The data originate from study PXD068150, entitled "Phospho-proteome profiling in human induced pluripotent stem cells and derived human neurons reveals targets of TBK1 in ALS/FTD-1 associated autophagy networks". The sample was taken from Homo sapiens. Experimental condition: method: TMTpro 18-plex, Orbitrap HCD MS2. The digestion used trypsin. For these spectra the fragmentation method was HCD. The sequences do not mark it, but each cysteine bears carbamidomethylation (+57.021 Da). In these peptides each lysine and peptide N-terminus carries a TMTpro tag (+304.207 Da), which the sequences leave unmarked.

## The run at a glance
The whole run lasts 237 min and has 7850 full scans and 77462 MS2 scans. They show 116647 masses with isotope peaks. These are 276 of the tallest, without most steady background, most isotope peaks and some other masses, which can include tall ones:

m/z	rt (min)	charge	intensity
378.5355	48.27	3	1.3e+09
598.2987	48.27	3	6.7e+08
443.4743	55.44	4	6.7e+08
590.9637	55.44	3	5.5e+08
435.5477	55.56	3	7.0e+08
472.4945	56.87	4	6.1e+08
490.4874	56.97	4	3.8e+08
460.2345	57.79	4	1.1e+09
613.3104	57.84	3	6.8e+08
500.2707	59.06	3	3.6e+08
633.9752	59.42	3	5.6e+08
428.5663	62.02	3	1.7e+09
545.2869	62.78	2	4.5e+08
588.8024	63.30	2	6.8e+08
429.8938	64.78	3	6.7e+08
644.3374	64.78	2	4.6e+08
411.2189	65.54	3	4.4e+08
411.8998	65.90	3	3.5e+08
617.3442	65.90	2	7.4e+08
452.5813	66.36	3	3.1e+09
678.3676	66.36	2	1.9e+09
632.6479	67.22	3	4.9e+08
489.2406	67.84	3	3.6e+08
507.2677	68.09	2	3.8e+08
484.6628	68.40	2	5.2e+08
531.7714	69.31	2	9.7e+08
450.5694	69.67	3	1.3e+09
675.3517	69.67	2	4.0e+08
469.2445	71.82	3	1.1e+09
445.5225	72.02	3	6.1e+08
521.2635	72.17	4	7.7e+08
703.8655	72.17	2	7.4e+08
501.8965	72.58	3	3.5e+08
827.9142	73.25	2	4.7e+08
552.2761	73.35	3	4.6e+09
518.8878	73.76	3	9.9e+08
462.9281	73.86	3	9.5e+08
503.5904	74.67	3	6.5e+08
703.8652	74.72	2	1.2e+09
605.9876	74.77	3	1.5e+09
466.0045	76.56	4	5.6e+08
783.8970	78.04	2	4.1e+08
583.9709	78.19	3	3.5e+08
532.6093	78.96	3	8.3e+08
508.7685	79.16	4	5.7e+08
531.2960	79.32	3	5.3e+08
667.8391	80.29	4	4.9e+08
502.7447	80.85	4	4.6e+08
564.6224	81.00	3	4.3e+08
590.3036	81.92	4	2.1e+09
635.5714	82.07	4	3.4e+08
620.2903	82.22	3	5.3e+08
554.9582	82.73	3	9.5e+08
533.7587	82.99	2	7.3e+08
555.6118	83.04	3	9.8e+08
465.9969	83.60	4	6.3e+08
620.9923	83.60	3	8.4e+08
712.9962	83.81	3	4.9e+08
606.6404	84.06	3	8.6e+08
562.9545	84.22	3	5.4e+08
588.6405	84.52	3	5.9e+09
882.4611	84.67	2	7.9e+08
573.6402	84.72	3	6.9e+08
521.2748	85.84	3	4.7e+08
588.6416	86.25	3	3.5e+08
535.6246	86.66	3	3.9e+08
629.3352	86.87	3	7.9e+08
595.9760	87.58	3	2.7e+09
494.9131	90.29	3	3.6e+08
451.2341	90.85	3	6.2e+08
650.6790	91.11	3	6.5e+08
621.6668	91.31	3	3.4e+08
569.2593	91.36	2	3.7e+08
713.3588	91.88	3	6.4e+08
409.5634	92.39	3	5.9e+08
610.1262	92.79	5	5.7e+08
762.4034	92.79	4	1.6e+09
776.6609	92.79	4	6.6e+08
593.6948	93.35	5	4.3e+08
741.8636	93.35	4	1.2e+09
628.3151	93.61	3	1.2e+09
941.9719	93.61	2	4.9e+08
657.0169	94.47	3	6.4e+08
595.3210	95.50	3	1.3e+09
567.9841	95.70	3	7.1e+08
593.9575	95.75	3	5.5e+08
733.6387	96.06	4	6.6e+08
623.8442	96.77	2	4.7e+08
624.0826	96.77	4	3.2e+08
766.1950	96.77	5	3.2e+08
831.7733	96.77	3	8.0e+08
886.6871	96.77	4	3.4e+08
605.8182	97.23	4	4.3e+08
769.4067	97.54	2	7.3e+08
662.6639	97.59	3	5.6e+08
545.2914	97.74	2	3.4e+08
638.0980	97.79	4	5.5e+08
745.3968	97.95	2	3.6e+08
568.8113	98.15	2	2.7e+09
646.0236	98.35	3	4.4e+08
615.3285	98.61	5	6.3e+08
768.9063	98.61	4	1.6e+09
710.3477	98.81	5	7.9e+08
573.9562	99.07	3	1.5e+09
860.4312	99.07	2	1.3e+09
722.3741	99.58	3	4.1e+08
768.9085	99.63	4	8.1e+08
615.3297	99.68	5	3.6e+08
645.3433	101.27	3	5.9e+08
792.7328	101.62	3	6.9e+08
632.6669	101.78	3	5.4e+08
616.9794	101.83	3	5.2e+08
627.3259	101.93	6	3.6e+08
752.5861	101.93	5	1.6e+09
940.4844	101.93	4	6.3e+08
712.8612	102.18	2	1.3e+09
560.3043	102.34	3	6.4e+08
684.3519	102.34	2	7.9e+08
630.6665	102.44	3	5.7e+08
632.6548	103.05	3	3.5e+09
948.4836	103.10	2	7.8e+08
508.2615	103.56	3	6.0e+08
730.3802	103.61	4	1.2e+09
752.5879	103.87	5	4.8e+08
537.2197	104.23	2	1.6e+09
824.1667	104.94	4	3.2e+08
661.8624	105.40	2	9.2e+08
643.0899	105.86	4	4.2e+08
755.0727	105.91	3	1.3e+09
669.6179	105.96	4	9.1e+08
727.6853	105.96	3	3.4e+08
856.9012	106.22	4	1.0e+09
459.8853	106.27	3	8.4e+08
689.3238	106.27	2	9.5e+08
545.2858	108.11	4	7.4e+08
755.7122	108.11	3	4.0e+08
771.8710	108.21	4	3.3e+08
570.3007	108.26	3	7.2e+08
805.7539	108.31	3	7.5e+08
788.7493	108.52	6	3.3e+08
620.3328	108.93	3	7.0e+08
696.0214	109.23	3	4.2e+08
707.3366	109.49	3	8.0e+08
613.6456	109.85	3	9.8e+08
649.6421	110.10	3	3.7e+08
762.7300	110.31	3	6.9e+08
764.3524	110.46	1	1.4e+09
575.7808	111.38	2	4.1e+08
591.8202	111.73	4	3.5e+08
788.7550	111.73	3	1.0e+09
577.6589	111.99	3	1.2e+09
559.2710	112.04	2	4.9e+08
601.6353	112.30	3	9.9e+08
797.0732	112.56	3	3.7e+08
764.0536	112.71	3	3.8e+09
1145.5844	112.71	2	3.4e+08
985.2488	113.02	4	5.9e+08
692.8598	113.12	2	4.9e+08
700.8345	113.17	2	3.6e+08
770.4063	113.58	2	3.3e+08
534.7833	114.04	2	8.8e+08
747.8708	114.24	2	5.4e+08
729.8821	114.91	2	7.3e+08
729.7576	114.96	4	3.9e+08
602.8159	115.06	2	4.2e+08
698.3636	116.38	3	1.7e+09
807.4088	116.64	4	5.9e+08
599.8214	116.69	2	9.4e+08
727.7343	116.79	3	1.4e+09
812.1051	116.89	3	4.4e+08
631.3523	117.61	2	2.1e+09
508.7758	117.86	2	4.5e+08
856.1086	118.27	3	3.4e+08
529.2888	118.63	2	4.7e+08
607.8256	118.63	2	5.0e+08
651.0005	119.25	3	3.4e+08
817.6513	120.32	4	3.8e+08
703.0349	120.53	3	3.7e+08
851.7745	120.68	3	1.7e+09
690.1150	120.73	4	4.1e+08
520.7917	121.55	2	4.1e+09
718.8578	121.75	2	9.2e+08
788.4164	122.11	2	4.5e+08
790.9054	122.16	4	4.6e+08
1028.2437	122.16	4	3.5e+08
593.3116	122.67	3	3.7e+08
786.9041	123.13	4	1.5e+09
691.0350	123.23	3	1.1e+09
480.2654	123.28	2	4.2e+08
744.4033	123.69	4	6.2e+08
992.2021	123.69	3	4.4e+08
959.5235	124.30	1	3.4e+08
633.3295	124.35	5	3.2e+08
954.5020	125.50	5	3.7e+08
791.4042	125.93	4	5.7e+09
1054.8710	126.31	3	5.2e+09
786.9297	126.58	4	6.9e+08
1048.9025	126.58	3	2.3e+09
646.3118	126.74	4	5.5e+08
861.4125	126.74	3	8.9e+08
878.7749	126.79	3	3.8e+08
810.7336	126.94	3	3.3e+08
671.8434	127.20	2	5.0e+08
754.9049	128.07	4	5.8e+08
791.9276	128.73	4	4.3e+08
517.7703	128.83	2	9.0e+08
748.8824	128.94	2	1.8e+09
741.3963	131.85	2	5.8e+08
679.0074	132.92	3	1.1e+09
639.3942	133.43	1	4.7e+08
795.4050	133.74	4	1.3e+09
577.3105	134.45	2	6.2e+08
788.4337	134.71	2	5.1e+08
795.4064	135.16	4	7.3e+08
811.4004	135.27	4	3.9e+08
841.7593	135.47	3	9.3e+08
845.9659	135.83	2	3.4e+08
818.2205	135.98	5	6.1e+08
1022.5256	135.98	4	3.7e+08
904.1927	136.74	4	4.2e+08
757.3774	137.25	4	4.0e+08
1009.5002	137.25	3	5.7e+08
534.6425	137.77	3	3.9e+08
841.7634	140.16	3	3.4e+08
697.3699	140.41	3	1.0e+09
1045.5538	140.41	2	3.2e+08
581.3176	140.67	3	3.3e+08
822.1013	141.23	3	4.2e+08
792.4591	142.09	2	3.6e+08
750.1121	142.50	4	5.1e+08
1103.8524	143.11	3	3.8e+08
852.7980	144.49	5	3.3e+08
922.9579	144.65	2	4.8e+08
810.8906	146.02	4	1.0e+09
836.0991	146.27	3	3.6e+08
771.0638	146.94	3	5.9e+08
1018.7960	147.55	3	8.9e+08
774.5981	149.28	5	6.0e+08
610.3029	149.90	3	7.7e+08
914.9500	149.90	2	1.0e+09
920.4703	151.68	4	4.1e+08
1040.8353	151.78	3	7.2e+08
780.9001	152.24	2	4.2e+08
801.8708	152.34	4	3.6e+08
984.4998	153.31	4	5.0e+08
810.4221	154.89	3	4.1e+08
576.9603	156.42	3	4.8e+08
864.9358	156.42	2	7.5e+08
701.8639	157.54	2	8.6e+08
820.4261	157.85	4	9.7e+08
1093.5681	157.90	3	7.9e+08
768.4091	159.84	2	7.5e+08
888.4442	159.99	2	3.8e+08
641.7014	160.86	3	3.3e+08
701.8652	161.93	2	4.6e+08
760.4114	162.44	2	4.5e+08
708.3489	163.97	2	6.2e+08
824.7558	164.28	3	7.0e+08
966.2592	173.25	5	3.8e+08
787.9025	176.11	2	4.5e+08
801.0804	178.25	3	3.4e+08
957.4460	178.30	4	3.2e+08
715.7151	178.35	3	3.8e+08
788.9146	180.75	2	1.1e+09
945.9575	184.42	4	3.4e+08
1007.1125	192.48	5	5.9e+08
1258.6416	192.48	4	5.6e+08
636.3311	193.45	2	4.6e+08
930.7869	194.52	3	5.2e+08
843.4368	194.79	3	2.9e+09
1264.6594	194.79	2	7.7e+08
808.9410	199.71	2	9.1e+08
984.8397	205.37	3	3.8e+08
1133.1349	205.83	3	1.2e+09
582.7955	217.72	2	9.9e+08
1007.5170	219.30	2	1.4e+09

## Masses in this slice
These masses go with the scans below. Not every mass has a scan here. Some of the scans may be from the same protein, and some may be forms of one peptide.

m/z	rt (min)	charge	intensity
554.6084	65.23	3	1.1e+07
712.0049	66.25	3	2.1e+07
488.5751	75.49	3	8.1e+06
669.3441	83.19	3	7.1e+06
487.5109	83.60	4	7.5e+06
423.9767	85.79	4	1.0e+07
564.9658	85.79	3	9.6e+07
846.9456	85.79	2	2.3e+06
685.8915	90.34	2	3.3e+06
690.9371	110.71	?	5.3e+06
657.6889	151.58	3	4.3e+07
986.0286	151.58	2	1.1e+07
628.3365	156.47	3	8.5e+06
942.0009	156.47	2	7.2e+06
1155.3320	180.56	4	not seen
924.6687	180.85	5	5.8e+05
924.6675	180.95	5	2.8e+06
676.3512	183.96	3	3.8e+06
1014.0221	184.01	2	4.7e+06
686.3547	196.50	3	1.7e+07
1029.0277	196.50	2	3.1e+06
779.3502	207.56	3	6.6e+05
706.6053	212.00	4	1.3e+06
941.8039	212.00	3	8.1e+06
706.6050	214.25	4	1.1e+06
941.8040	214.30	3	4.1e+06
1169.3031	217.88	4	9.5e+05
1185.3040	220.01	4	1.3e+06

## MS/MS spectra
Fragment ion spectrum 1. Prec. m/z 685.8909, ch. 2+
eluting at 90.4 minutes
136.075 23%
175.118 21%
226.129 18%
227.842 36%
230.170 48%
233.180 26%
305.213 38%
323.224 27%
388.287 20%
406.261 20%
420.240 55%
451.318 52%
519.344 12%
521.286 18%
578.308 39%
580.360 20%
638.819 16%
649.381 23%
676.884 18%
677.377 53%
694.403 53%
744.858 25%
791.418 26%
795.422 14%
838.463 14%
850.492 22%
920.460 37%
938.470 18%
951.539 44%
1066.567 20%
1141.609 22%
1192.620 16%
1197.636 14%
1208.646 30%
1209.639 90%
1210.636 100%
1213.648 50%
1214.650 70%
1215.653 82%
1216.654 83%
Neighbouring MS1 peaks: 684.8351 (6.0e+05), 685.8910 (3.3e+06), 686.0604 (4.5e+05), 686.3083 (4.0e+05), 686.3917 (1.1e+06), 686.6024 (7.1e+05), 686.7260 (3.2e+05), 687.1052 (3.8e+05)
First choice: DTGVNEK
Chance of being right: 0.99
Annotated peaks: 451.32 (y1), 580.36 (y2), 694.40 (y3), 850.49 (y5), 951.54 (y6), 420.24 (b1), 521.29 (b2), 578.31 (b3), 677.38 (b4), 791.42 (b5), 920.46 (b6), 649.38 (a4), 676.88 (prec-18(2+)), 305.21 (whole tag)

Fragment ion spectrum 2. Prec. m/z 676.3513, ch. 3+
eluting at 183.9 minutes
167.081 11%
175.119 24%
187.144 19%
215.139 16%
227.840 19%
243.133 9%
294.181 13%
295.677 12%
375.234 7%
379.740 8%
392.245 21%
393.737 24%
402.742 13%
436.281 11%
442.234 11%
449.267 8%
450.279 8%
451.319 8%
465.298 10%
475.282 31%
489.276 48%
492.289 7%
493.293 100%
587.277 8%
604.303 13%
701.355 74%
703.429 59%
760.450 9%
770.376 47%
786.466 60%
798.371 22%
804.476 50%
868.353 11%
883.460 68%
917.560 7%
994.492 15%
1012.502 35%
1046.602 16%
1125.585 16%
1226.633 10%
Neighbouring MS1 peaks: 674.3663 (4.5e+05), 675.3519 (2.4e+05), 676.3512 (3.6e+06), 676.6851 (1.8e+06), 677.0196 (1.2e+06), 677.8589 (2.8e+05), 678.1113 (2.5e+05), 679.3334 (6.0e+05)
First choice: STPLTLEIS[+79.9663]PDNSLR
Chance of being right: 0.99
Annotated peaks: 175.12 (y1), 375.23 (y3), 489.28 (y4), 604.30 (y5), 701.36 (y6), 868.35 (y7), 392.25 (b1), 493.29 (b2), 703.43 (b4), 804.48 (b5), 917.56 (b6), 1046.60 (b7), 587.28 (y5-17), 770.38 (y7-98), 883.46 (y8-98), 442.23 (y8-98(2+)), 1012.50 (y9-98), 1125.59 (y10-98), 1226.63 (y11-98), 475.28 (b2-18), 786.47 (b5-18), 465.30 (a2), 187.14 (internal LT-28), 215.14 (internal LT), 243.13 (internal LE)

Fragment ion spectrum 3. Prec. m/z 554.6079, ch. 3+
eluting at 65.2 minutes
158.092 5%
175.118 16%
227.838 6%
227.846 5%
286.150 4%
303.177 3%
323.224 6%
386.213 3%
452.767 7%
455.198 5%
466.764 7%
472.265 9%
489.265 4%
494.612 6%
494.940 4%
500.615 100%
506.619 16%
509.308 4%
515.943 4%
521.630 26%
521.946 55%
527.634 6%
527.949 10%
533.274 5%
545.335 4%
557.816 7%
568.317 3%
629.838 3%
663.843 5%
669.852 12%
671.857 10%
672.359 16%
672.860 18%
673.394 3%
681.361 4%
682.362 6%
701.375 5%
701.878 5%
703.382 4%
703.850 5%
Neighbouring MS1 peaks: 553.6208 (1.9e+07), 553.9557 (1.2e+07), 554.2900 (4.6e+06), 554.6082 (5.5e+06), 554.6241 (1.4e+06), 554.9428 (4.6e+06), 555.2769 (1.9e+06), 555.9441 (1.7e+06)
First choice: TRQQNIS[+79.9663]M[+15.9949]QR
Chance of being right: 0.90
Annotated peaks: 175.12 (y1), 303.18 (y2), 466.76 (b5(2+)), 158.09 (y1-17), 286.15 (y2-17), 386.21 (y3-64), 545.34 (b2-17), 673.39 (b3-17), 557.82 (b7-98(2+)), 521.95 (prec-98(3+)), 533.27 (prec-64(3+))

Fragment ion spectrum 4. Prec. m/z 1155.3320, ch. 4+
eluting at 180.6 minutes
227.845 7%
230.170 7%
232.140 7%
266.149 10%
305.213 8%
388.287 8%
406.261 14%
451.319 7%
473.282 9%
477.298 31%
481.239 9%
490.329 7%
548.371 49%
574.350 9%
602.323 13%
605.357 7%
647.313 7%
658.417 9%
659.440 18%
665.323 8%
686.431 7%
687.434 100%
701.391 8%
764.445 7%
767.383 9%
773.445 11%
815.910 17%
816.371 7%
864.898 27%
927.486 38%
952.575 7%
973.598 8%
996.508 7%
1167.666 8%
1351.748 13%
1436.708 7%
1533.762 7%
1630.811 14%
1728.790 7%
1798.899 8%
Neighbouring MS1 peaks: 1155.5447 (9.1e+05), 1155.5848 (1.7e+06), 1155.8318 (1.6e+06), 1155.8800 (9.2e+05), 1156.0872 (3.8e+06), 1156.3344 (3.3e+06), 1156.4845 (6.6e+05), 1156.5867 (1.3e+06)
First choice: TAPLPPASQTT[+79.9663]PLQM[+15.9949]ALNGKPAPPPQSQS[+79.9663]PEVEQLGR
Chance of being right: 0.65
Competing matches: TAPLPPASQT[+79.9663]TPLQM[+15.9949]ALNGKPAPPPQSQS[+79.9663]PEVEQLGR [0.15]
Positional isomers that this scan does not fully resolve.
Annotated peaks (first sequence): 232.14 (y2), 473.28 (y4), 602.32 (y5), 701.39 (y6), 927.49 (y8), 816.37 (y14(2+)), 1728.79 (y15), 864.90 (y15(2+)), 406.26 (b1), 477.30 (b2), 574.35 (b3), 687.43 (b4), 952.58 (b7), 1167.67 (b9), 996.51 (y9-98), 1436.71 (y13-98), 1533.76 (y14-98), 767.38 (y14-98(2+)), 1630.81 (y15-98), 815.91 (y15-98(2+)), 1798.90 (y17-98), 1351.75 (b11-98), 659.44 (a4), 266.15 (internal PPA), 481.24 (internal PPASQ), 490.33 (internal GK), 658.42 (internal GKPA), 305.21 (whole tag)

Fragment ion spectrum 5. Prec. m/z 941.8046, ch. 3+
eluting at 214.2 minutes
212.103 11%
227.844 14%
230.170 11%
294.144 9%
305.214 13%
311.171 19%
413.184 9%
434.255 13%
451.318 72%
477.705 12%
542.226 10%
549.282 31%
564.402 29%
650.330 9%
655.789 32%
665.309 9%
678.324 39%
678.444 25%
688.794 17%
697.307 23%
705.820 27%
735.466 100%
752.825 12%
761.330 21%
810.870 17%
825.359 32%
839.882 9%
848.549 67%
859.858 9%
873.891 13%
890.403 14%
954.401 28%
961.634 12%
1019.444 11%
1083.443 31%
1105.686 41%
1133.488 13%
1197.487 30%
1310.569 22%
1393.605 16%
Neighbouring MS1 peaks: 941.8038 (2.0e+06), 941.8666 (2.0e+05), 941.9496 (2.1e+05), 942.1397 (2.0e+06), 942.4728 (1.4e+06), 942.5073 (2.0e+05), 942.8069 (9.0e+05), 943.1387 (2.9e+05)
First choice: EDEM[+15.9949]EENLT[+79.9663]QVGSILGNLK
Chance of being right: 0.99
Annotated peaks: 451.32 (y1), 564.40 (y2), 678.44 (y3), 735.47 (y4), 848.55 (y5), 961.63 (y6), 1105.69 (y8), 434.26 (b1), 549.28 (b2), 678.32 (b3), 825.36 (b4), 954.40 (b5), 1083.44 (b6), 1197.49 (b7), 1310.57 (b8), 890.40 (b5-64), 1019.44 (b6-64), 1133.49 (b7-64), 1393.61 (b9-98), 650.33 (a3), 305.21 (whole tag)

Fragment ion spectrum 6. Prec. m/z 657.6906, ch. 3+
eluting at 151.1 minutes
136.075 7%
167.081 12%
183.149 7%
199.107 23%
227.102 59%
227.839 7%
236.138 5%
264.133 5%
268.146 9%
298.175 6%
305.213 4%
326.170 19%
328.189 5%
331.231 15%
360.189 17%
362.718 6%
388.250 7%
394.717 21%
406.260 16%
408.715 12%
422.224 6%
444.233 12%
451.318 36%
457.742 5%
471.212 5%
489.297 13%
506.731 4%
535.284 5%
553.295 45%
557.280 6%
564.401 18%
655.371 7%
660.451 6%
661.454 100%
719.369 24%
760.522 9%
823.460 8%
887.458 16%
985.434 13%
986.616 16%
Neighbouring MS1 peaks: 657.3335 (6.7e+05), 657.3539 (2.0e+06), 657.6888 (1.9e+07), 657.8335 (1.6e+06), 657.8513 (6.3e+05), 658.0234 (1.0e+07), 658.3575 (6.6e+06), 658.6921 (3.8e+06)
First choice: TM[+15.9949]PS[+79.9663]PAPEVPLK
Chance of being right: 0.99
Annotated peaks: 451.32 (y1), 564.40 (y2), 661.45 (y3), 331.23 (y3(2+)), 760.52 (y4), 986.62 (y6), 406.26 (b1), 553.30 (b2), 985.43 (b6), 489.30 (b2-64), 535.28 (b2-18), 719.37 (b4-98), 887.46 (b6-98), 199.11 (internal PE-28), 227.10 (internal PE), 326.17 (internal PEV), 305.21 (whole tag)

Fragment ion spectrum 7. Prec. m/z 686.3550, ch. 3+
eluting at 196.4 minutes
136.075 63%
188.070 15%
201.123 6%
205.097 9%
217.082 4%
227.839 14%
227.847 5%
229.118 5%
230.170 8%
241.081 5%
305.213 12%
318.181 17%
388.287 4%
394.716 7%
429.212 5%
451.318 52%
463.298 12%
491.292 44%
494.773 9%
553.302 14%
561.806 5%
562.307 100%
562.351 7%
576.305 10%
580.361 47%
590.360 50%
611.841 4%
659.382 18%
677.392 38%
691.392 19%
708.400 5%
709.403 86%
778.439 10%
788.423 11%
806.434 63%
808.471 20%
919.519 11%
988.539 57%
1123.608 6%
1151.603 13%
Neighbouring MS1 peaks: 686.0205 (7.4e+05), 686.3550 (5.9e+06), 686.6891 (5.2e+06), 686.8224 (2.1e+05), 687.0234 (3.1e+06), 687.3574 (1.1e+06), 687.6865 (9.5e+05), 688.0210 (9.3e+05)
First choice: WVSELS[+79.9663]YVEEK
Chance of being right: 0.99
Annotated peaks: 451.32 (y1), 580.36 (y2), 709.40 (y3), 808.47 (y4), 491.29 (b1), 590.36 (b2), 677.39 (b3), 806.43 (b4), 919.52 (b5), 562.35 (y2-18), 691.39 (y3-18), 659.38 (b3-18), 788.42 (b4-18), 988.54 (b6-98), 1151.60 (b7-98), 463.30 (a1), 778.44 (a4), 201.12 (internal VE-28), 217.08 (internal SE), 229.12 (internal VE), 136.08 (immonium Y), 305.21 (whole tag)

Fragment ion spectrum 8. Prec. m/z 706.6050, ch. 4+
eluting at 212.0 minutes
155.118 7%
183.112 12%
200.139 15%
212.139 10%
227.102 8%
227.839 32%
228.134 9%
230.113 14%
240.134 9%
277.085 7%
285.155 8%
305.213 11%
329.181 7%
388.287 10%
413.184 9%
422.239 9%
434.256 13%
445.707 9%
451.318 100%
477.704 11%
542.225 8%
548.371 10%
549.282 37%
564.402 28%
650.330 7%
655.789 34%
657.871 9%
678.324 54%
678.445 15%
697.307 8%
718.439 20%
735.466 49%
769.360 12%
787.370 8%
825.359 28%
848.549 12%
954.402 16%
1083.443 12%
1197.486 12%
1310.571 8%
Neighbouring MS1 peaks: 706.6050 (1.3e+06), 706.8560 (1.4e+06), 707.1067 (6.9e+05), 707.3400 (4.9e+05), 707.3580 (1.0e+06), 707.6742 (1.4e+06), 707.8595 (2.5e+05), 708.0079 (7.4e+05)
Same neutral mass as scan 5, in a different charge state, but 2 min earlier. Shared peaks include that scan's b6, b7, b8, y1, y2, y3, y4 and y5.
First choice: EDEM[+15.9949]EENLT[+79.9663]QVGSILGNLK
Chance of being right: 0.55
Competing matches: EDEM[+15.9949]EENLTQVGS[+79.9663]ILGNLK [0.40]
Positional isomers that this scan does not fully resolve.
Annotated peaks (first sequence): 451.32 (y1), 564.40 (y2), 678.45 (y3), 735.47 (y4), 848.55 (y5), 434.26 (b1), 549.28 (b2), 678.32 (b3), 825.36 (b4), 954.40 (b5), 1083.44 (b6), 1197.49 (b7), 1310.57 (b8), 718.44 (y4-17), 650.33 (a3), 200.14 (internal NL-28), 228.13 (internal NL), 277.09 (internal EM[+15.9949]), 285.16 (internal QVG), 305.21 (whole tag)

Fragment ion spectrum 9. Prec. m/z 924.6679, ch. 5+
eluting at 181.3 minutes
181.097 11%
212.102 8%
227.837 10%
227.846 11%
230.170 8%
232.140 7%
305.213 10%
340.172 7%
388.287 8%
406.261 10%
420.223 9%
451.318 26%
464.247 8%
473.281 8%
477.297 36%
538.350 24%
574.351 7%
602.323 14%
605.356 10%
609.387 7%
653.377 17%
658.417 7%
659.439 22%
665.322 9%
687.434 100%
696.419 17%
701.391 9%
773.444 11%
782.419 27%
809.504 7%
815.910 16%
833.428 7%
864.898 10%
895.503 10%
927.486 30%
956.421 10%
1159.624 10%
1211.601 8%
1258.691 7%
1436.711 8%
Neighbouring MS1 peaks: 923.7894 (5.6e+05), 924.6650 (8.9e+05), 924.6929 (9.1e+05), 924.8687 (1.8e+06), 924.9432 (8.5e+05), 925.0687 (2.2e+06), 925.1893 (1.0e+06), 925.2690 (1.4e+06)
First choice: TAPLPPASQTT[+79.9663]PLQM[+15.9949]ALNGKPAPPPQSQS[+79.9663]PEVEQLGR as its M+1 isotope
Chance of being right: 0.30
Competing matches: TAPLPPAS[+79.9663]QTTPLQM[+15.9949]ALNGKPAPPPQSQS[+79.9663]PEVEQLGR as its M+1 isotope [0.20]; TAPLPPASQT[+79.9663]TPLQM[+15.9949]ALN[+0.9840]GKPAPPPQS[+79.9663]QSPEVEQLGR [0.15]; TAPLPPASQTT[+79.9663]PLQM[+15.9949]ALNGKPAPPPQS[+79.9663]QSPEVEQLGR as its M+1 isotope [0.05]
Annotated peaks (first sequence): 232.14 (y2), 473.28 (y4), 602.32 (y5), 701.39 (y6), 927.49 (y8), 464.25 (y8(2+)), 864.90 (y15(2+)), 406.26 (b1), 477.30 (b2), 574.35 (b3), 687.43 (b4), 1211.60 (y11-98), 1436.71 (y13-98), 815.91 (y15-98(2+)), 659.44 (a4), 420.22 (internal PPPQ), 658.42 (internal GKPA), 305.21 (whole tag)

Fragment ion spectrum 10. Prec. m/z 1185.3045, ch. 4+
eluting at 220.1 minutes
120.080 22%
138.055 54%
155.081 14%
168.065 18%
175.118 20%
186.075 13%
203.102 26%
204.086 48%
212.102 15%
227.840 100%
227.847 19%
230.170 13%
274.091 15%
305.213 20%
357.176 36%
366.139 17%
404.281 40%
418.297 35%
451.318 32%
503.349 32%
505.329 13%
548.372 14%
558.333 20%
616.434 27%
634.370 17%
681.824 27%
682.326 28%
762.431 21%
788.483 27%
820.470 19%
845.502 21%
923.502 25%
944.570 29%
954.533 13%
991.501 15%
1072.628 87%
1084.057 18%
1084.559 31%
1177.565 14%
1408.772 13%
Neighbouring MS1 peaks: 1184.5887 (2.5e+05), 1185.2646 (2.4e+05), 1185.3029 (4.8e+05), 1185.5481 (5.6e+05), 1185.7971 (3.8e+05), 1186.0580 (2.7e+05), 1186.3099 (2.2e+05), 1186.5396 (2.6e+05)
First choice: ISEQNDADNASVLS[+79.9663]VSS[+79.9663]NFEPFATDDLGNTVIHLDQALAR
Chance of being right: 0.15
Competing matches: ISEQNDADNASVLS[+79.9663]VS[+79.9663]SNFEPFATDDLGNTVIHLDQALAR [0.15]; ISEQNDADNASVLSVS[+79.9663]S[+79.9663]NFEPFATDDLGNTVIHLDQALAR [0.15]; ISEQNDADNAS[+79.9663]VLSVS[+79.9663]SNFEPFATDDLGNTVIHLDQALAR [0.10]
Positional isomers that this scan does not fully resolve.
Annotated peaks (first sequence): 175.12 (y1), 558.33 (y5), 923.50 (y8), 1084.06 (y20(2+)), 418.30 (b1), 505.33 (b2), 634.37 (b3), 762.43 (b4), 991.50 (b6), 1177.57 (b8), 357.18 (internal LDQ), 120.08 (immonium F), 305.21 (whole tag), 1084.56 (y20(2+) 13C)

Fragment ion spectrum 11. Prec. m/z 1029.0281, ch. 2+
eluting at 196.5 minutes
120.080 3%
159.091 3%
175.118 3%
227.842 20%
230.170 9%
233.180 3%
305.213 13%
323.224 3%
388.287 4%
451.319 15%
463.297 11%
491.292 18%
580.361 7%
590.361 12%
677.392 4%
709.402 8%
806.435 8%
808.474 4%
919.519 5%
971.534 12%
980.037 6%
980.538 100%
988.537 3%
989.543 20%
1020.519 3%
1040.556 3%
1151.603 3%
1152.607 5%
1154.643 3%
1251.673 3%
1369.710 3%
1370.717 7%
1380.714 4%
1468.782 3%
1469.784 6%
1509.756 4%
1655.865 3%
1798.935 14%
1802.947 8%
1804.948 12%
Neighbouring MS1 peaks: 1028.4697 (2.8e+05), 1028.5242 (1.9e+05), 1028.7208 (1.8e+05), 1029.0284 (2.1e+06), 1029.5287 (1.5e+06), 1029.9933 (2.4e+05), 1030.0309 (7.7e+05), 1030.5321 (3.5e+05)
The same neutral mass as scan 7, in a different charge state and at about the same time. Shared peaks include that scan's b2, b3, b4, b5, y1, y2, y3 and y4.
First choice: WVSELS[+79.9663]YVEEK
Chance of being right: 0.99
Annotated peaks: 451.32 (y1), 580.36 (y2), 709.40 (y3), 808.47 (y4), 971.53 (y5), 491.29 (b1), 590.36 (b2), 677.39 (b3), 806.44 (b4), 919.52 (b5), 1040.56 (y6-98), 1369.71 (y9-98), 1468.78 (y10-98), 988.54 (b6-98), 1151.60 (b7-98), 463.30 (a1), 980.04 (prec-98(2+)), 1020.52 (prec-17(2+)), 159.09 (immonium W), 305.21 (whole tag)

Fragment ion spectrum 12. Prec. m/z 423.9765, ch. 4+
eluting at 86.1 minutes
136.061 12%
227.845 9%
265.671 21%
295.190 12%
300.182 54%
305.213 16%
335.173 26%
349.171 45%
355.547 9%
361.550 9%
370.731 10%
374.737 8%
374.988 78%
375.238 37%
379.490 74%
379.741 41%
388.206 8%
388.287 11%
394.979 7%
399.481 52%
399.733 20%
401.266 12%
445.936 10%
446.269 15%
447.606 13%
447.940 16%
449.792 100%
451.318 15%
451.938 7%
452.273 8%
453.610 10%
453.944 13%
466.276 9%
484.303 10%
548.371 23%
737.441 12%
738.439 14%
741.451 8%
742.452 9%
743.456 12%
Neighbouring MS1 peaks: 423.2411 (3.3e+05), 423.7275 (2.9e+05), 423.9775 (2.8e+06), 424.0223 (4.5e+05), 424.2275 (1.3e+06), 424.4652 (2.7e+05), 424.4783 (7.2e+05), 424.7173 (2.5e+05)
First choice: S[+79.9663]RS[+79.9663]PPRPK
Chance of being right: 0.99
Annotated peaks: 451.32 (y1), 548.37 (y2), 401.27 (y4(2+)), 449.79 (y5(2+)), 484.30 (y6-98(2+)), 265.67 (b2-98(2+)), 349.17 (b3-98(2+)), 399.48 (prec-98(4+)), 305.21 (whole tag), 399.73 (prec-98(4+) 13C)

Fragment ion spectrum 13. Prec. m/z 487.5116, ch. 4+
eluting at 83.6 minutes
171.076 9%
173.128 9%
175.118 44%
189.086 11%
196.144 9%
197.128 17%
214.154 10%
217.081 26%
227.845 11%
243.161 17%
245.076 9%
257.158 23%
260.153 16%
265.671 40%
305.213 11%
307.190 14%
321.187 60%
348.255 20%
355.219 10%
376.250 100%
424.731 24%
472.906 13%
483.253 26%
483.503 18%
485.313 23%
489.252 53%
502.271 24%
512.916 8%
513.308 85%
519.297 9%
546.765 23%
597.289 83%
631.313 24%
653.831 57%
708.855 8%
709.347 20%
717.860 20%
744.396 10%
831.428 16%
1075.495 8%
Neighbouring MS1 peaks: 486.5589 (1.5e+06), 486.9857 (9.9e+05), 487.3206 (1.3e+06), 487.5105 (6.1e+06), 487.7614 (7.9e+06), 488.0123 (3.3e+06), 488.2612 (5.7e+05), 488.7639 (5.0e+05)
First choice: AHQITDESLESTRR
Chance of being right: 0.99
Annotated peaks: 175.12 (y1), 519.30 (y4), 260.15 (y4(2+)), 424.73 (y7(2+)), 489.25 (y8(2+)), 546.77 (y9(2+)), 597.29 (y10(2+)), 653.83 (y11(2+)), 717.86 (y12(2+)), 376.25 (b1), 513.31 (b2), 257.16 (b2(2+)), 321.19 (b3(2+)), 502.27 (y4-17), 631.31 (y5-17), 744.40 (y6-17), 831.43 (y7-17), 1075.50 (y9-17), 708.86 (y12-18(2+)), 709.35 (y12-17(2+)), 348.26 (a1), 485.31 (a2), 483.25 (prec-17(4+)), 171.08 (internal ST-18), 189.09 (internal ST), 217.08 (internal TD), 245.08 (internal DE), 305.21 (whole tag), 483.50 (prec-17(4+) 13C)

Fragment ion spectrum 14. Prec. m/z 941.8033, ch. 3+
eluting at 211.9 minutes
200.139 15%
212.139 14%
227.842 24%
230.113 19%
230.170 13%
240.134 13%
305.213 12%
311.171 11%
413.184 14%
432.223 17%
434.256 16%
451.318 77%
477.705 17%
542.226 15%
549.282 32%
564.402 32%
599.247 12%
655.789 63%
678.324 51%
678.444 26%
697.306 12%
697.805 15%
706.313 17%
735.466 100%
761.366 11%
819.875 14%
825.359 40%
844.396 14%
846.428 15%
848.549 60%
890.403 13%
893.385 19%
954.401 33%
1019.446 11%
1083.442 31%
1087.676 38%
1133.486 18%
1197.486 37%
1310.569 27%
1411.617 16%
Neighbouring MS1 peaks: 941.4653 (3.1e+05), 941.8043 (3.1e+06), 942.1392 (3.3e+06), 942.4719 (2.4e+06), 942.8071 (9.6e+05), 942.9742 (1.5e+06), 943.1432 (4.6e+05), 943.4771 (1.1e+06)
Same precursor as scan 5, but 2 min earlier. A modification may sit on another residue here, which would move the fragments between the two sites. The peaks in common include scan 5's b6, b7, b8, y1, y2, y3, y4 and y5.
First choice: EDEM[+15.9949]EENLTQVGS[+79.9663]ILGNLK
Chance of being right: 0.99
Annotated peaks: 451.32 (y1), 564.40 (y2), 678.44 (y3), 735.47 (y4), 848.55 (y5), 434.26 (b1), 549.28 (b2), 678.32 (b3), 825.36 (b4), 954.40 (b5), 1083.44 (b6), 1197.49 (b7), 1310.57 (b8), 1411.62 (b9), 1087.68 (y8-98), 761.37 (b4-64), 890.40 (b5-64), 1019.45 (b6-64), 1133.49 (b7-64), 230.11 (internal TQ), 305.21 (whole tag)

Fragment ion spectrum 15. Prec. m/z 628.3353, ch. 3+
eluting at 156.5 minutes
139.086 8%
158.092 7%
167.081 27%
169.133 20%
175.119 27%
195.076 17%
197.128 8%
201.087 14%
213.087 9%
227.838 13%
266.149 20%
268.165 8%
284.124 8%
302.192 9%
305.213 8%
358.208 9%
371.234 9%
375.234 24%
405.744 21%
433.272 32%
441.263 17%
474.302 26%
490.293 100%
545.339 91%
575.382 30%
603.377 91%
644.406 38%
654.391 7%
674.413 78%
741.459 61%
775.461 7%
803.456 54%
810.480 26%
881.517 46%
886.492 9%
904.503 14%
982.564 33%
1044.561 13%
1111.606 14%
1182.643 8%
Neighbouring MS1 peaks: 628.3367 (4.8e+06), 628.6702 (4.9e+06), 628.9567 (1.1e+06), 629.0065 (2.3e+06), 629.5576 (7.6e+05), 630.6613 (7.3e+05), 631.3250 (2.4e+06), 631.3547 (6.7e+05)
First choice: QGLAETAS[+79.9663]PVAVSLR
Chance of being right: 0.99
Annotated peaks: 175.12 (y1), 375.23 (y3), 474.30 (y4), 545.34 (y5), 644.41 (y6), 741.46 (y7), 371.23 (y7(2+)), 433.27 (b1), 490.29 (b2), 603.38 (b3), 674.41 (b4), 803.46 (b5), 904.50 (b6), 158.09 (y1-17), 358.21 (y3-17), 810.48 (y8-98), 405.74 (y8-98(2+)), 881.52 (y9-98), 441.26 (y9-98(2+)), 982.56 (y10-98), 1111.61 (y11-98), 1182.64 (y12-98), 886.49 (b6-18), 1044.56 (b8-98), 575.38 (a3), 775.46 (a5), 169.13 (internal PV-28), 197.13 (internal PV), 201.09 (internal AE), 268.17 (internal PVA), 305.21 (whole tag)

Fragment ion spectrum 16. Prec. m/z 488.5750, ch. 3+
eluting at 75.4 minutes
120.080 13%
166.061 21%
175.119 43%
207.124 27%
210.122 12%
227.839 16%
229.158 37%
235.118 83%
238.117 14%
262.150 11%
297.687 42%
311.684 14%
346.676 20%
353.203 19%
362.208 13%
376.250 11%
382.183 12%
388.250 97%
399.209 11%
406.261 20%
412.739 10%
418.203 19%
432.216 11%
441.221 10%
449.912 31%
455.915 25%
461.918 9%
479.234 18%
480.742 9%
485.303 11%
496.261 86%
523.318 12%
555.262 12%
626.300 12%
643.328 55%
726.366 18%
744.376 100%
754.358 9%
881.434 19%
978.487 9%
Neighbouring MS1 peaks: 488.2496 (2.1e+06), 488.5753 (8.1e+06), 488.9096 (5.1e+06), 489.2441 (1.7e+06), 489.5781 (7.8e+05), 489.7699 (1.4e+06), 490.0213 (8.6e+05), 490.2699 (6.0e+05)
First choice: T[+79.9663]PHTFPHSR
Chance of being right: 0.99
Annotated peaks: 175.12 (y1), 262.15 (y2), 399.21 (y3), 496.26 (y4), 643.33 (y5), 744.38 (y6), 881.43 (y7), 441.22 (y7(2+)), 978.49 (y8), 382.18 (y3-17), 479.23 (y4-17), 626.30 (y5-17), 726.37 (y6-18), 432.22 (y7-18(2+)), 480.74 (y8-18(2+)), 485.30 (b2-98), 311.68 (b3-98(2+)), 362.21 (b4-98(2+)), 455.92 (prec-98(3+)), 207.12 (internal PH-28), 235.12 (internal PH), 120.08 (immonium F)

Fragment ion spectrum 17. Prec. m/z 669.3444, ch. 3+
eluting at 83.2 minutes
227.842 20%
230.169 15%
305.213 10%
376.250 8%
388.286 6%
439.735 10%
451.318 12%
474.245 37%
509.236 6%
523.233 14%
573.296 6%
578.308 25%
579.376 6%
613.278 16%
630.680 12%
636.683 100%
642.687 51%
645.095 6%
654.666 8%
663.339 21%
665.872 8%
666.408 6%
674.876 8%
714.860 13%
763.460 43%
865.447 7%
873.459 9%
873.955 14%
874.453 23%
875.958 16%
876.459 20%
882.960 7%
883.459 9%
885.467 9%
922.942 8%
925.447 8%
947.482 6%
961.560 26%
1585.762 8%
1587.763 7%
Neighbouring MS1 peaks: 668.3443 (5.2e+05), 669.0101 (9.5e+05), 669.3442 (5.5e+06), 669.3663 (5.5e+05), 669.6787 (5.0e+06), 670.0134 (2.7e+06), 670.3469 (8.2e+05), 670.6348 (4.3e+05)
First choice: ASDGSRS[+79.9663]PTPSQK
Chance of being right: 0.99
Annotated peaks: 451.32 (y1), 579.38 (y2), 666.41 (y3), 763.46 (y4), 961.56 (y6), 714.86 (y10(2+)), 376.25 (b1), 578.31 (b3), 439.74 (b6(2+)), 523.23 (b7(2+)), 665.87 (y10-98(2+)), 947.48 (b7-98), 474.25 (b7-98(2+)), 573.30 (b9-98(2+)), 613.28 (b9-18(2+)), 636.68 (prec-98(3+)), 663.34 (prec-18(3+)), 305.21 (whole tag)

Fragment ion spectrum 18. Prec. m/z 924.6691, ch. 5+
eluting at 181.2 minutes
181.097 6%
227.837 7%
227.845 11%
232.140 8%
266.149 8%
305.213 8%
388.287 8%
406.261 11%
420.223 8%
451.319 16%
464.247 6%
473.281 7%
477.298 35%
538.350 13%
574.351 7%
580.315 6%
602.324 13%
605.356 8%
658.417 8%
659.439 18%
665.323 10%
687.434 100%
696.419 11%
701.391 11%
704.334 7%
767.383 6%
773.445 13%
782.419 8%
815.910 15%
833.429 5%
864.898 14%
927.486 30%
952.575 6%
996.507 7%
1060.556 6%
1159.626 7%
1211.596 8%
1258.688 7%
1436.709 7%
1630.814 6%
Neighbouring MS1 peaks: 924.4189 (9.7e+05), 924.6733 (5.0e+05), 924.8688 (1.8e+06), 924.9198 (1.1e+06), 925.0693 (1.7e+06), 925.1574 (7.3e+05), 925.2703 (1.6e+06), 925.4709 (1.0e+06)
First choice: TAPLPPASQTT[+79.9663]PLQM[+15.9949]ALNGKPAPPPQSQS[+79.9663]PEVEQLGR as its M+1 isotope
Chance of being right: 0.35
Competing matches: TAPLPPASQT[+79.9663]TPLQM[+15.9949]ALN[+0.9840]GKPAPPPQSQS[+79.9663]PEVEQLGR [0.25]; TAPLPPAS[+79.9663]QTTPLQM[+15.9949]ALNGKPAPPPQSQS[+79.9663]PEVEQLGR as its M+1 isotope [0.15]; TAPLPPASQT[+79.9663]TPLQM[+15.9949]ALNGKPAPPPQSQS[+79.9663]PEVEQLGR as its M+1 isotope [0.10]
Annotated peaks (first sequence): 232.14 (y2), 473.28 (y4), 602.32 (y5), 701.39 (y6), 927.49 (y8), 464.25 (y8(2+)), 864.90 (y15(2+)), 406.26 (b1), 477.30 (b2), 574.35 (b3), 687.43 (b4), 952.58 (b7), 996.51 (y9-98), 1211.60 (y11-98), 1436.71 (y13-98), 767.38 (y14-98(2+)), 1630.81 (y15-98), 815.91 (y15-98(2+)), 659.44 (a4), 266.15 (internal PPA), 420.22 (internal PPPQ), 658.42 (internal GKPA), 305.21 (whole tag)

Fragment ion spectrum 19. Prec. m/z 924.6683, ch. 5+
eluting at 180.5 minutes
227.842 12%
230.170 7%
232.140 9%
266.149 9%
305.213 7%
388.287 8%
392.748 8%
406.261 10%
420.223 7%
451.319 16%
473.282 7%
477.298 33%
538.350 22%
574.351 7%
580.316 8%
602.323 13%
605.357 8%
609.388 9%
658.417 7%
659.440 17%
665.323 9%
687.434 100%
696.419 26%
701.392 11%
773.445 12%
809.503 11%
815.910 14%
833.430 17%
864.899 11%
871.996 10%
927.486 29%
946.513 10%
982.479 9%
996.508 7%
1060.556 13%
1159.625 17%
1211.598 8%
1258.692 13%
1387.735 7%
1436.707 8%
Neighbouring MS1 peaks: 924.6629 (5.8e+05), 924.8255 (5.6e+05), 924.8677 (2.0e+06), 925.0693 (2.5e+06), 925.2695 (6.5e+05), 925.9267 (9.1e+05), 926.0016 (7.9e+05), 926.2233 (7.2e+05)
First choice: TAPLPPASQT[+79.9663]TPLQM[+15.9949]ALN[+0.9840]GKPAPPPQSQS[+79.9663]PEVEQLGR
Chance of being right: 0.40
Competing matches: TAPLPPASQTT[+79.9663]PLQM[+15.9949]ALNGKPAPPPQSQS[+79.9663]PEVEQLGR as its M+1 isotope [0.25]; TAPLPPAS[+79.9663]QTTPLQM[+15.9949]ALNGKPAPPPQSQS[+79.9663]PEVEQLGR as its M+1 isotope [0.15]; TAPLPPASQT[+79.9663]TPLQM[+15.9949]ALNGKPAPPPQSQS[+79.9663]PEVEQLGR as its M+1 isotope [0.05]
Annotated peaks (first sequence): 232.14 (y2), 473.28 (y4), 602.32 (y5), 701.39 (y6), 927.49 (y8), 864.90 (y15(2+)), 406.26 (b1), 477.30 (b2), 574.35 (b3), 687.43 (b4), 996.51 (y9-98), 1211.60 (y11-98), 1436.71 (y13-98), 815.91 (y15-98(2+)), 659.44 (a4), 266.15 (internal PPA), 420.22 (internal PPPQ), 605.36 (internal N[+0.9840]GK), 658.42 (internal GKPA), 305.21 (whole tag)

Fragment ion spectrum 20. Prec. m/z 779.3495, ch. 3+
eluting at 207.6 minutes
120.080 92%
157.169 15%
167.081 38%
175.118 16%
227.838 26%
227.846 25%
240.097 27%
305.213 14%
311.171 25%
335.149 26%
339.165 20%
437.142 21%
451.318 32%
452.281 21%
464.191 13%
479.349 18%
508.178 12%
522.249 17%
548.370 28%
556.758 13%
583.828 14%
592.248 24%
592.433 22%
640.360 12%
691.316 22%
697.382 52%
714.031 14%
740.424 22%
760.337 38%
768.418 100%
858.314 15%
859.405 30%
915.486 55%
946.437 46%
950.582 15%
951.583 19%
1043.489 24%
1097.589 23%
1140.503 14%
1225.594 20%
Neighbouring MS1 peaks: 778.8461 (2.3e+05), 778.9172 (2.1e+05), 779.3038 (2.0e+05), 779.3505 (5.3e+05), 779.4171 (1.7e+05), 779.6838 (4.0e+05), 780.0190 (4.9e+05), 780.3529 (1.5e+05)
First choice: FTSGAFLS[+79.9663]PSVS[+79.9663]VQECR
Chance of being right: 0.99
Annotated peaks: 175.12 (y1), 335.15 (y2), 464.19 (y3), 592.25 (y4), 691.32 (y5), 858.31 (y6), 452.28 (b1), 640.36 (b3), 697.38 (b4), 768.42 (b5), 915.49 (b6), 760.34 (y6-98), 859.41 (y7-98), 946.44 (y8-98), 1043.49 (y9-98), 522.25 (y9-98(2+)), 1097.59 (b8-98), 740.42 (a5), 120.08 (immonium F), 305.21 (whole tag)

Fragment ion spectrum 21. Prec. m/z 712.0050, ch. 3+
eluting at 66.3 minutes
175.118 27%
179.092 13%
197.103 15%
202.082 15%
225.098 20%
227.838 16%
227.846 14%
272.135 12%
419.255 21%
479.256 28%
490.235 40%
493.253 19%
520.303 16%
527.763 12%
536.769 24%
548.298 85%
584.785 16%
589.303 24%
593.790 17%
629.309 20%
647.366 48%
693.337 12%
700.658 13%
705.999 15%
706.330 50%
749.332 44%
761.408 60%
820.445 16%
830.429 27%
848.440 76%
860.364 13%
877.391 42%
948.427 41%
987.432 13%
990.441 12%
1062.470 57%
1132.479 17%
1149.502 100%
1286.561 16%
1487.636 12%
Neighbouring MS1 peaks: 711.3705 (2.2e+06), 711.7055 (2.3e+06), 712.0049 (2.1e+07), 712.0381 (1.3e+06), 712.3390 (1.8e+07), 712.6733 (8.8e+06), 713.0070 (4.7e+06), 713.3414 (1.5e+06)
First choice: NEVNSHSNAQCVSNNR
Chance of being right: 0.99
Annotated peaks: 175.12 (y1), 490.24 (y4), 589.30 (y5), 749.33 (y6), 877.39 (y7), 948.43 (y8), 1062.47 (y9), 1149.50 (y10), 1286.56 (y11), 1487.64 (y13), 419.26 (b1), 548.30 (b2), 647.37 (b3), 761.41 (b4), 848.44 (b5), 493.25 (b6(2+)), 536.77 (b7(2+)), 593.79 (b8(2+)), 629.31 (b9(2+)), 693.34 (b10(2+)), 272.14 (y2-17), 860.36 (y7-17), 1132.48 (y10-17), 830.43 (b5-18), 527.76 (b7-18(2+)), 584.79 (b8-18(2+)), 520.30 (a2), 820.45 (a5), 706.00 (prec-18(3+)), 706.33 (prec-17(3+)), 197.10 (internal SH-28), 202.08 (internal NS), 225.10 (internal SH)

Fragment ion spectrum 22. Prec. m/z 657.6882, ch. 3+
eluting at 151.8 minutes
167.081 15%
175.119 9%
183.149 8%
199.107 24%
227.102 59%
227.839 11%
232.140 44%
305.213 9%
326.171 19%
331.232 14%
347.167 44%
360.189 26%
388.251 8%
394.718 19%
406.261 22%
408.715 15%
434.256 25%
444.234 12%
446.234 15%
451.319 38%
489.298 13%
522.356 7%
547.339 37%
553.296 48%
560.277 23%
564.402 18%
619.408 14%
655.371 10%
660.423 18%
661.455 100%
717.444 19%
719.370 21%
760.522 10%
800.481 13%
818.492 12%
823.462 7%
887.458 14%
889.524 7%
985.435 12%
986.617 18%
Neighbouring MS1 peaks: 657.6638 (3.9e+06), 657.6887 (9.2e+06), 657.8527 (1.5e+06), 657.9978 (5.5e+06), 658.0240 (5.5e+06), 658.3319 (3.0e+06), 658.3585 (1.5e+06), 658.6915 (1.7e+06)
The same precursor as scan 6. Shared peaks include that scan's b2, b6, y1, y2, y3, y3(2+), y4 and y6.
First choice: TM[+15.9949]PS[+79.9663]PAPEVPLK
Chance of being right: 0.99
Annotated peaks: 451.32 (y1), 564.40 (y2), 661.46 (y3), 331.23 (y3(2+)), 760.52 (y4), 986.62 (y6), 406.26 (b1), 553.30 (b2), 985.44 (b6), 489.30 (b2-64), 719.37 (b4-98), 887.46 (b6-98), 326.17 (internal PEV), 305.21 (whole tag)

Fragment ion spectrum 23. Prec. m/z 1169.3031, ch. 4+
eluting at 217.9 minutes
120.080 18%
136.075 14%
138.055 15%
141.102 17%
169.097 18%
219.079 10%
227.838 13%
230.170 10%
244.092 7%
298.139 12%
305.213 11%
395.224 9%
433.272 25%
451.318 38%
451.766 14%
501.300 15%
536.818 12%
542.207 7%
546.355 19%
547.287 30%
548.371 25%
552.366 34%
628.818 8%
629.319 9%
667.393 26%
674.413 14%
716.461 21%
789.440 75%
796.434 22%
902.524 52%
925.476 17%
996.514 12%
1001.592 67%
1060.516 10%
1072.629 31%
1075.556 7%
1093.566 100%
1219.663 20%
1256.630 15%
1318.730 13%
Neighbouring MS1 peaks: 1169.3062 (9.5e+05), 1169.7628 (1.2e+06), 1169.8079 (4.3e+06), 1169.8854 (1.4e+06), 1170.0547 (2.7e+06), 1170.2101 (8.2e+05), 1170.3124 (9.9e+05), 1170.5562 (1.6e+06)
First choice: QLQDLVAM[+15.9949]VQDDDAAQGVIS[+79.9663]ASASNLDDFYPAEEDTK
Chance of being right: 0.30
Competing matches: QLQDLVAM[+15.9949]VQDDDAAQGVISAS[+79.9663]ASNLDDFYPAEEDTK [0.30]; QLQDLVAM[+15.9949]VQDDDAAQGVISASAS[+79.9663]NLDDFYPAEEDTK [0.30]
Positional isomers that this scan does not fully resolve.
Annotated peaks (first sequence): 451.32 (y1), 552.37 (y2), 667.39 (y3), 796.43 (y4), 925.48 (y5), 996.51 (y6), 1093.57 (y7), 547.29 (y7(2+)), 1256.63 (y8), 628.82 (y8(2+)), 433.27 (b1), 546.36 (b2), 674.41 (b3), 789.44 (b4), 902.52 (b5), 1001.59 (b6), 1072.63 (b7), 1219.66 (b8), 1318.73 (b9), 1075.56 (y7-18), 141.10 (internal PA-28), 169.10 (internal PA), 219.08 (internal AM[+15.9949]), 244.09 (internal QD), 298.14 (internal PAE), 542.21 (internal PAEED), 120.08 (immonium F), 136.08 (immonium Y), 305.21 (whole tag), 629.32 (y8(2+) 13C)

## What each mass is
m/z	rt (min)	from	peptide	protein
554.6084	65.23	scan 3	TRQQNIS[+79.9663]M[+15.9949]QR	PCM1
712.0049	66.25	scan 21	NEVNSHSNAQCVSNNR	PCM1
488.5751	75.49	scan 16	T[+79.9663]PHTFPHSR	PCM1
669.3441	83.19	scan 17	ASDGSRS[+79.9663]PTPSQK	PDZRN3
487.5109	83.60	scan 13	AHQITDESLESTRR	SNAP23
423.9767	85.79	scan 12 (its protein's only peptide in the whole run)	S[+79.9663]RS[+79.9663]PPRPK	CACTIN (rests on one peptide)
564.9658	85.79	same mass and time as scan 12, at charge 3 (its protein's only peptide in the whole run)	S[+79.9663]RS[+79.9663]PPRPK	CACTIN (rests on one peptide)
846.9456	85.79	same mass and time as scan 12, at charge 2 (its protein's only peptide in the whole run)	S[+79.9663]RS[+79.9663]PPRPK	CACTIN (rests on one peptide)
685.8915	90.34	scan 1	DTGVNEK	PCM1
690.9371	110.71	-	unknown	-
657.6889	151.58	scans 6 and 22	TM[+15.9949]PS[+79.9663]PAPEVPLK	NUP98
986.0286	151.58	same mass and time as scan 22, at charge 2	TM[+15.9949]PS[+79.9663]PAPEVPLK	NUP98
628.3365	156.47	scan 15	QGLAETAS[+79.9663]PVAVSLR	PCM1
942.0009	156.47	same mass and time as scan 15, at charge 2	QGLAETAS[+79.9663]PVAVSLR	PCM1
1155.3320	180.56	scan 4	TAPLPPASQTT[+79.9663]PLQM[+15.9949]ALNGKPAPPPQSQS[+79.9663]PEVEQLGR (uncertain)	NUP98, if the peptide is right
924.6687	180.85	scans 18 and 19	TAPLPPASQT[+79.9663]TPLQM[+15.9949]ALN[+0.9840]GKPAPPPQSQS[+79.9663]PEVEQLGR (modification uncertain)	NUP98
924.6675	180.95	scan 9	TAPLPPASQTT[+79.9663]PLQM[+15.9949]ALNGKPAPPPQSQS[+79.9663]PEVEQLGR as its M+1 isotope (only a guess)	NUP98, if the peptide is right
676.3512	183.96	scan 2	STPLTLEIS[+79.9663]PDNSLR	PDZRN3
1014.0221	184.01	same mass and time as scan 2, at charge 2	STPLTLEIS[+79.9663]PDNSLR	PDZRN3
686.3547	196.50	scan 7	WVSELS[+79.9663]YVEEK	PCM1
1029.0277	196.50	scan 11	WVSELS[+79.9663]YVEEK	PCM1
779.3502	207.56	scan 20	FTSGAFLS[+79.9663]PSVS[+79.9663]VQECR	NUP98
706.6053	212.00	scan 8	EDEM[+15.9949]EENLT[+79.9663]QVGSILGNLK (site uncertain)	SNAP23
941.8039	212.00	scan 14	EDEM[+15.9949]EENLTQVGS[+79.9663]ILGNLK	SNAP23
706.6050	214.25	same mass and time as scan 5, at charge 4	EDEM[+15.9949]EENLT[+79.9663]QVGSILGNLK	SNAP23
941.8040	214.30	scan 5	EDEM[+15.9949]EENLT[+79.9663]QVGSILGNLK	SNAP23
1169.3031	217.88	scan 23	QLQDLVAM[+15.9949]VQDDDAAQGVIS[+79.9663]ASASNLDDFYPAEEDTK (site uncertain)	PCM1
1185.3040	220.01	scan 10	ISEQNDADNASVLS[+79.9663]VSS[+79.9663]NFEPFATDDLGNTVIHLDQALAR (only a guess)	PCM1, if the peptide is right

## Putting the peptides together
- Scans 1, 3, 7, 11, 15, 16, 21 and 23: 7 peptides of Pericentriolar material 1 protein (PCM1, Q15154). These scans cover residues 79-87, 558-573, 671-707, 723-729, 854-868, 971-980 and 986-996 of its 2024 residues. Scan 10 may belong here too.
- Scans 2 and 17: 2 peptides of E3 ubiquitin-protein ligase PDZRN3 (PDZRN3, Q9UPQ7). These scans cover residues 766-780 and 842-854 of its 1066 residues.
- Scans 5, 8, 13 and 14: 2 peptides of Synaptosomal-associated protein 23 (SNAP23, O00161). These scans cover residues 13-26 and 149-167 of its 211 residues.
- Scans 6, 18, 19, 20 and 22: 3 peptides of Nuclear pore complex protein Nup98-Nup96 (NUP98, P52948). These scans cover residues 906-942, 1053-1069 and 1096-1107 of its 1817 residues. Scans 4 and 9 may belong here too.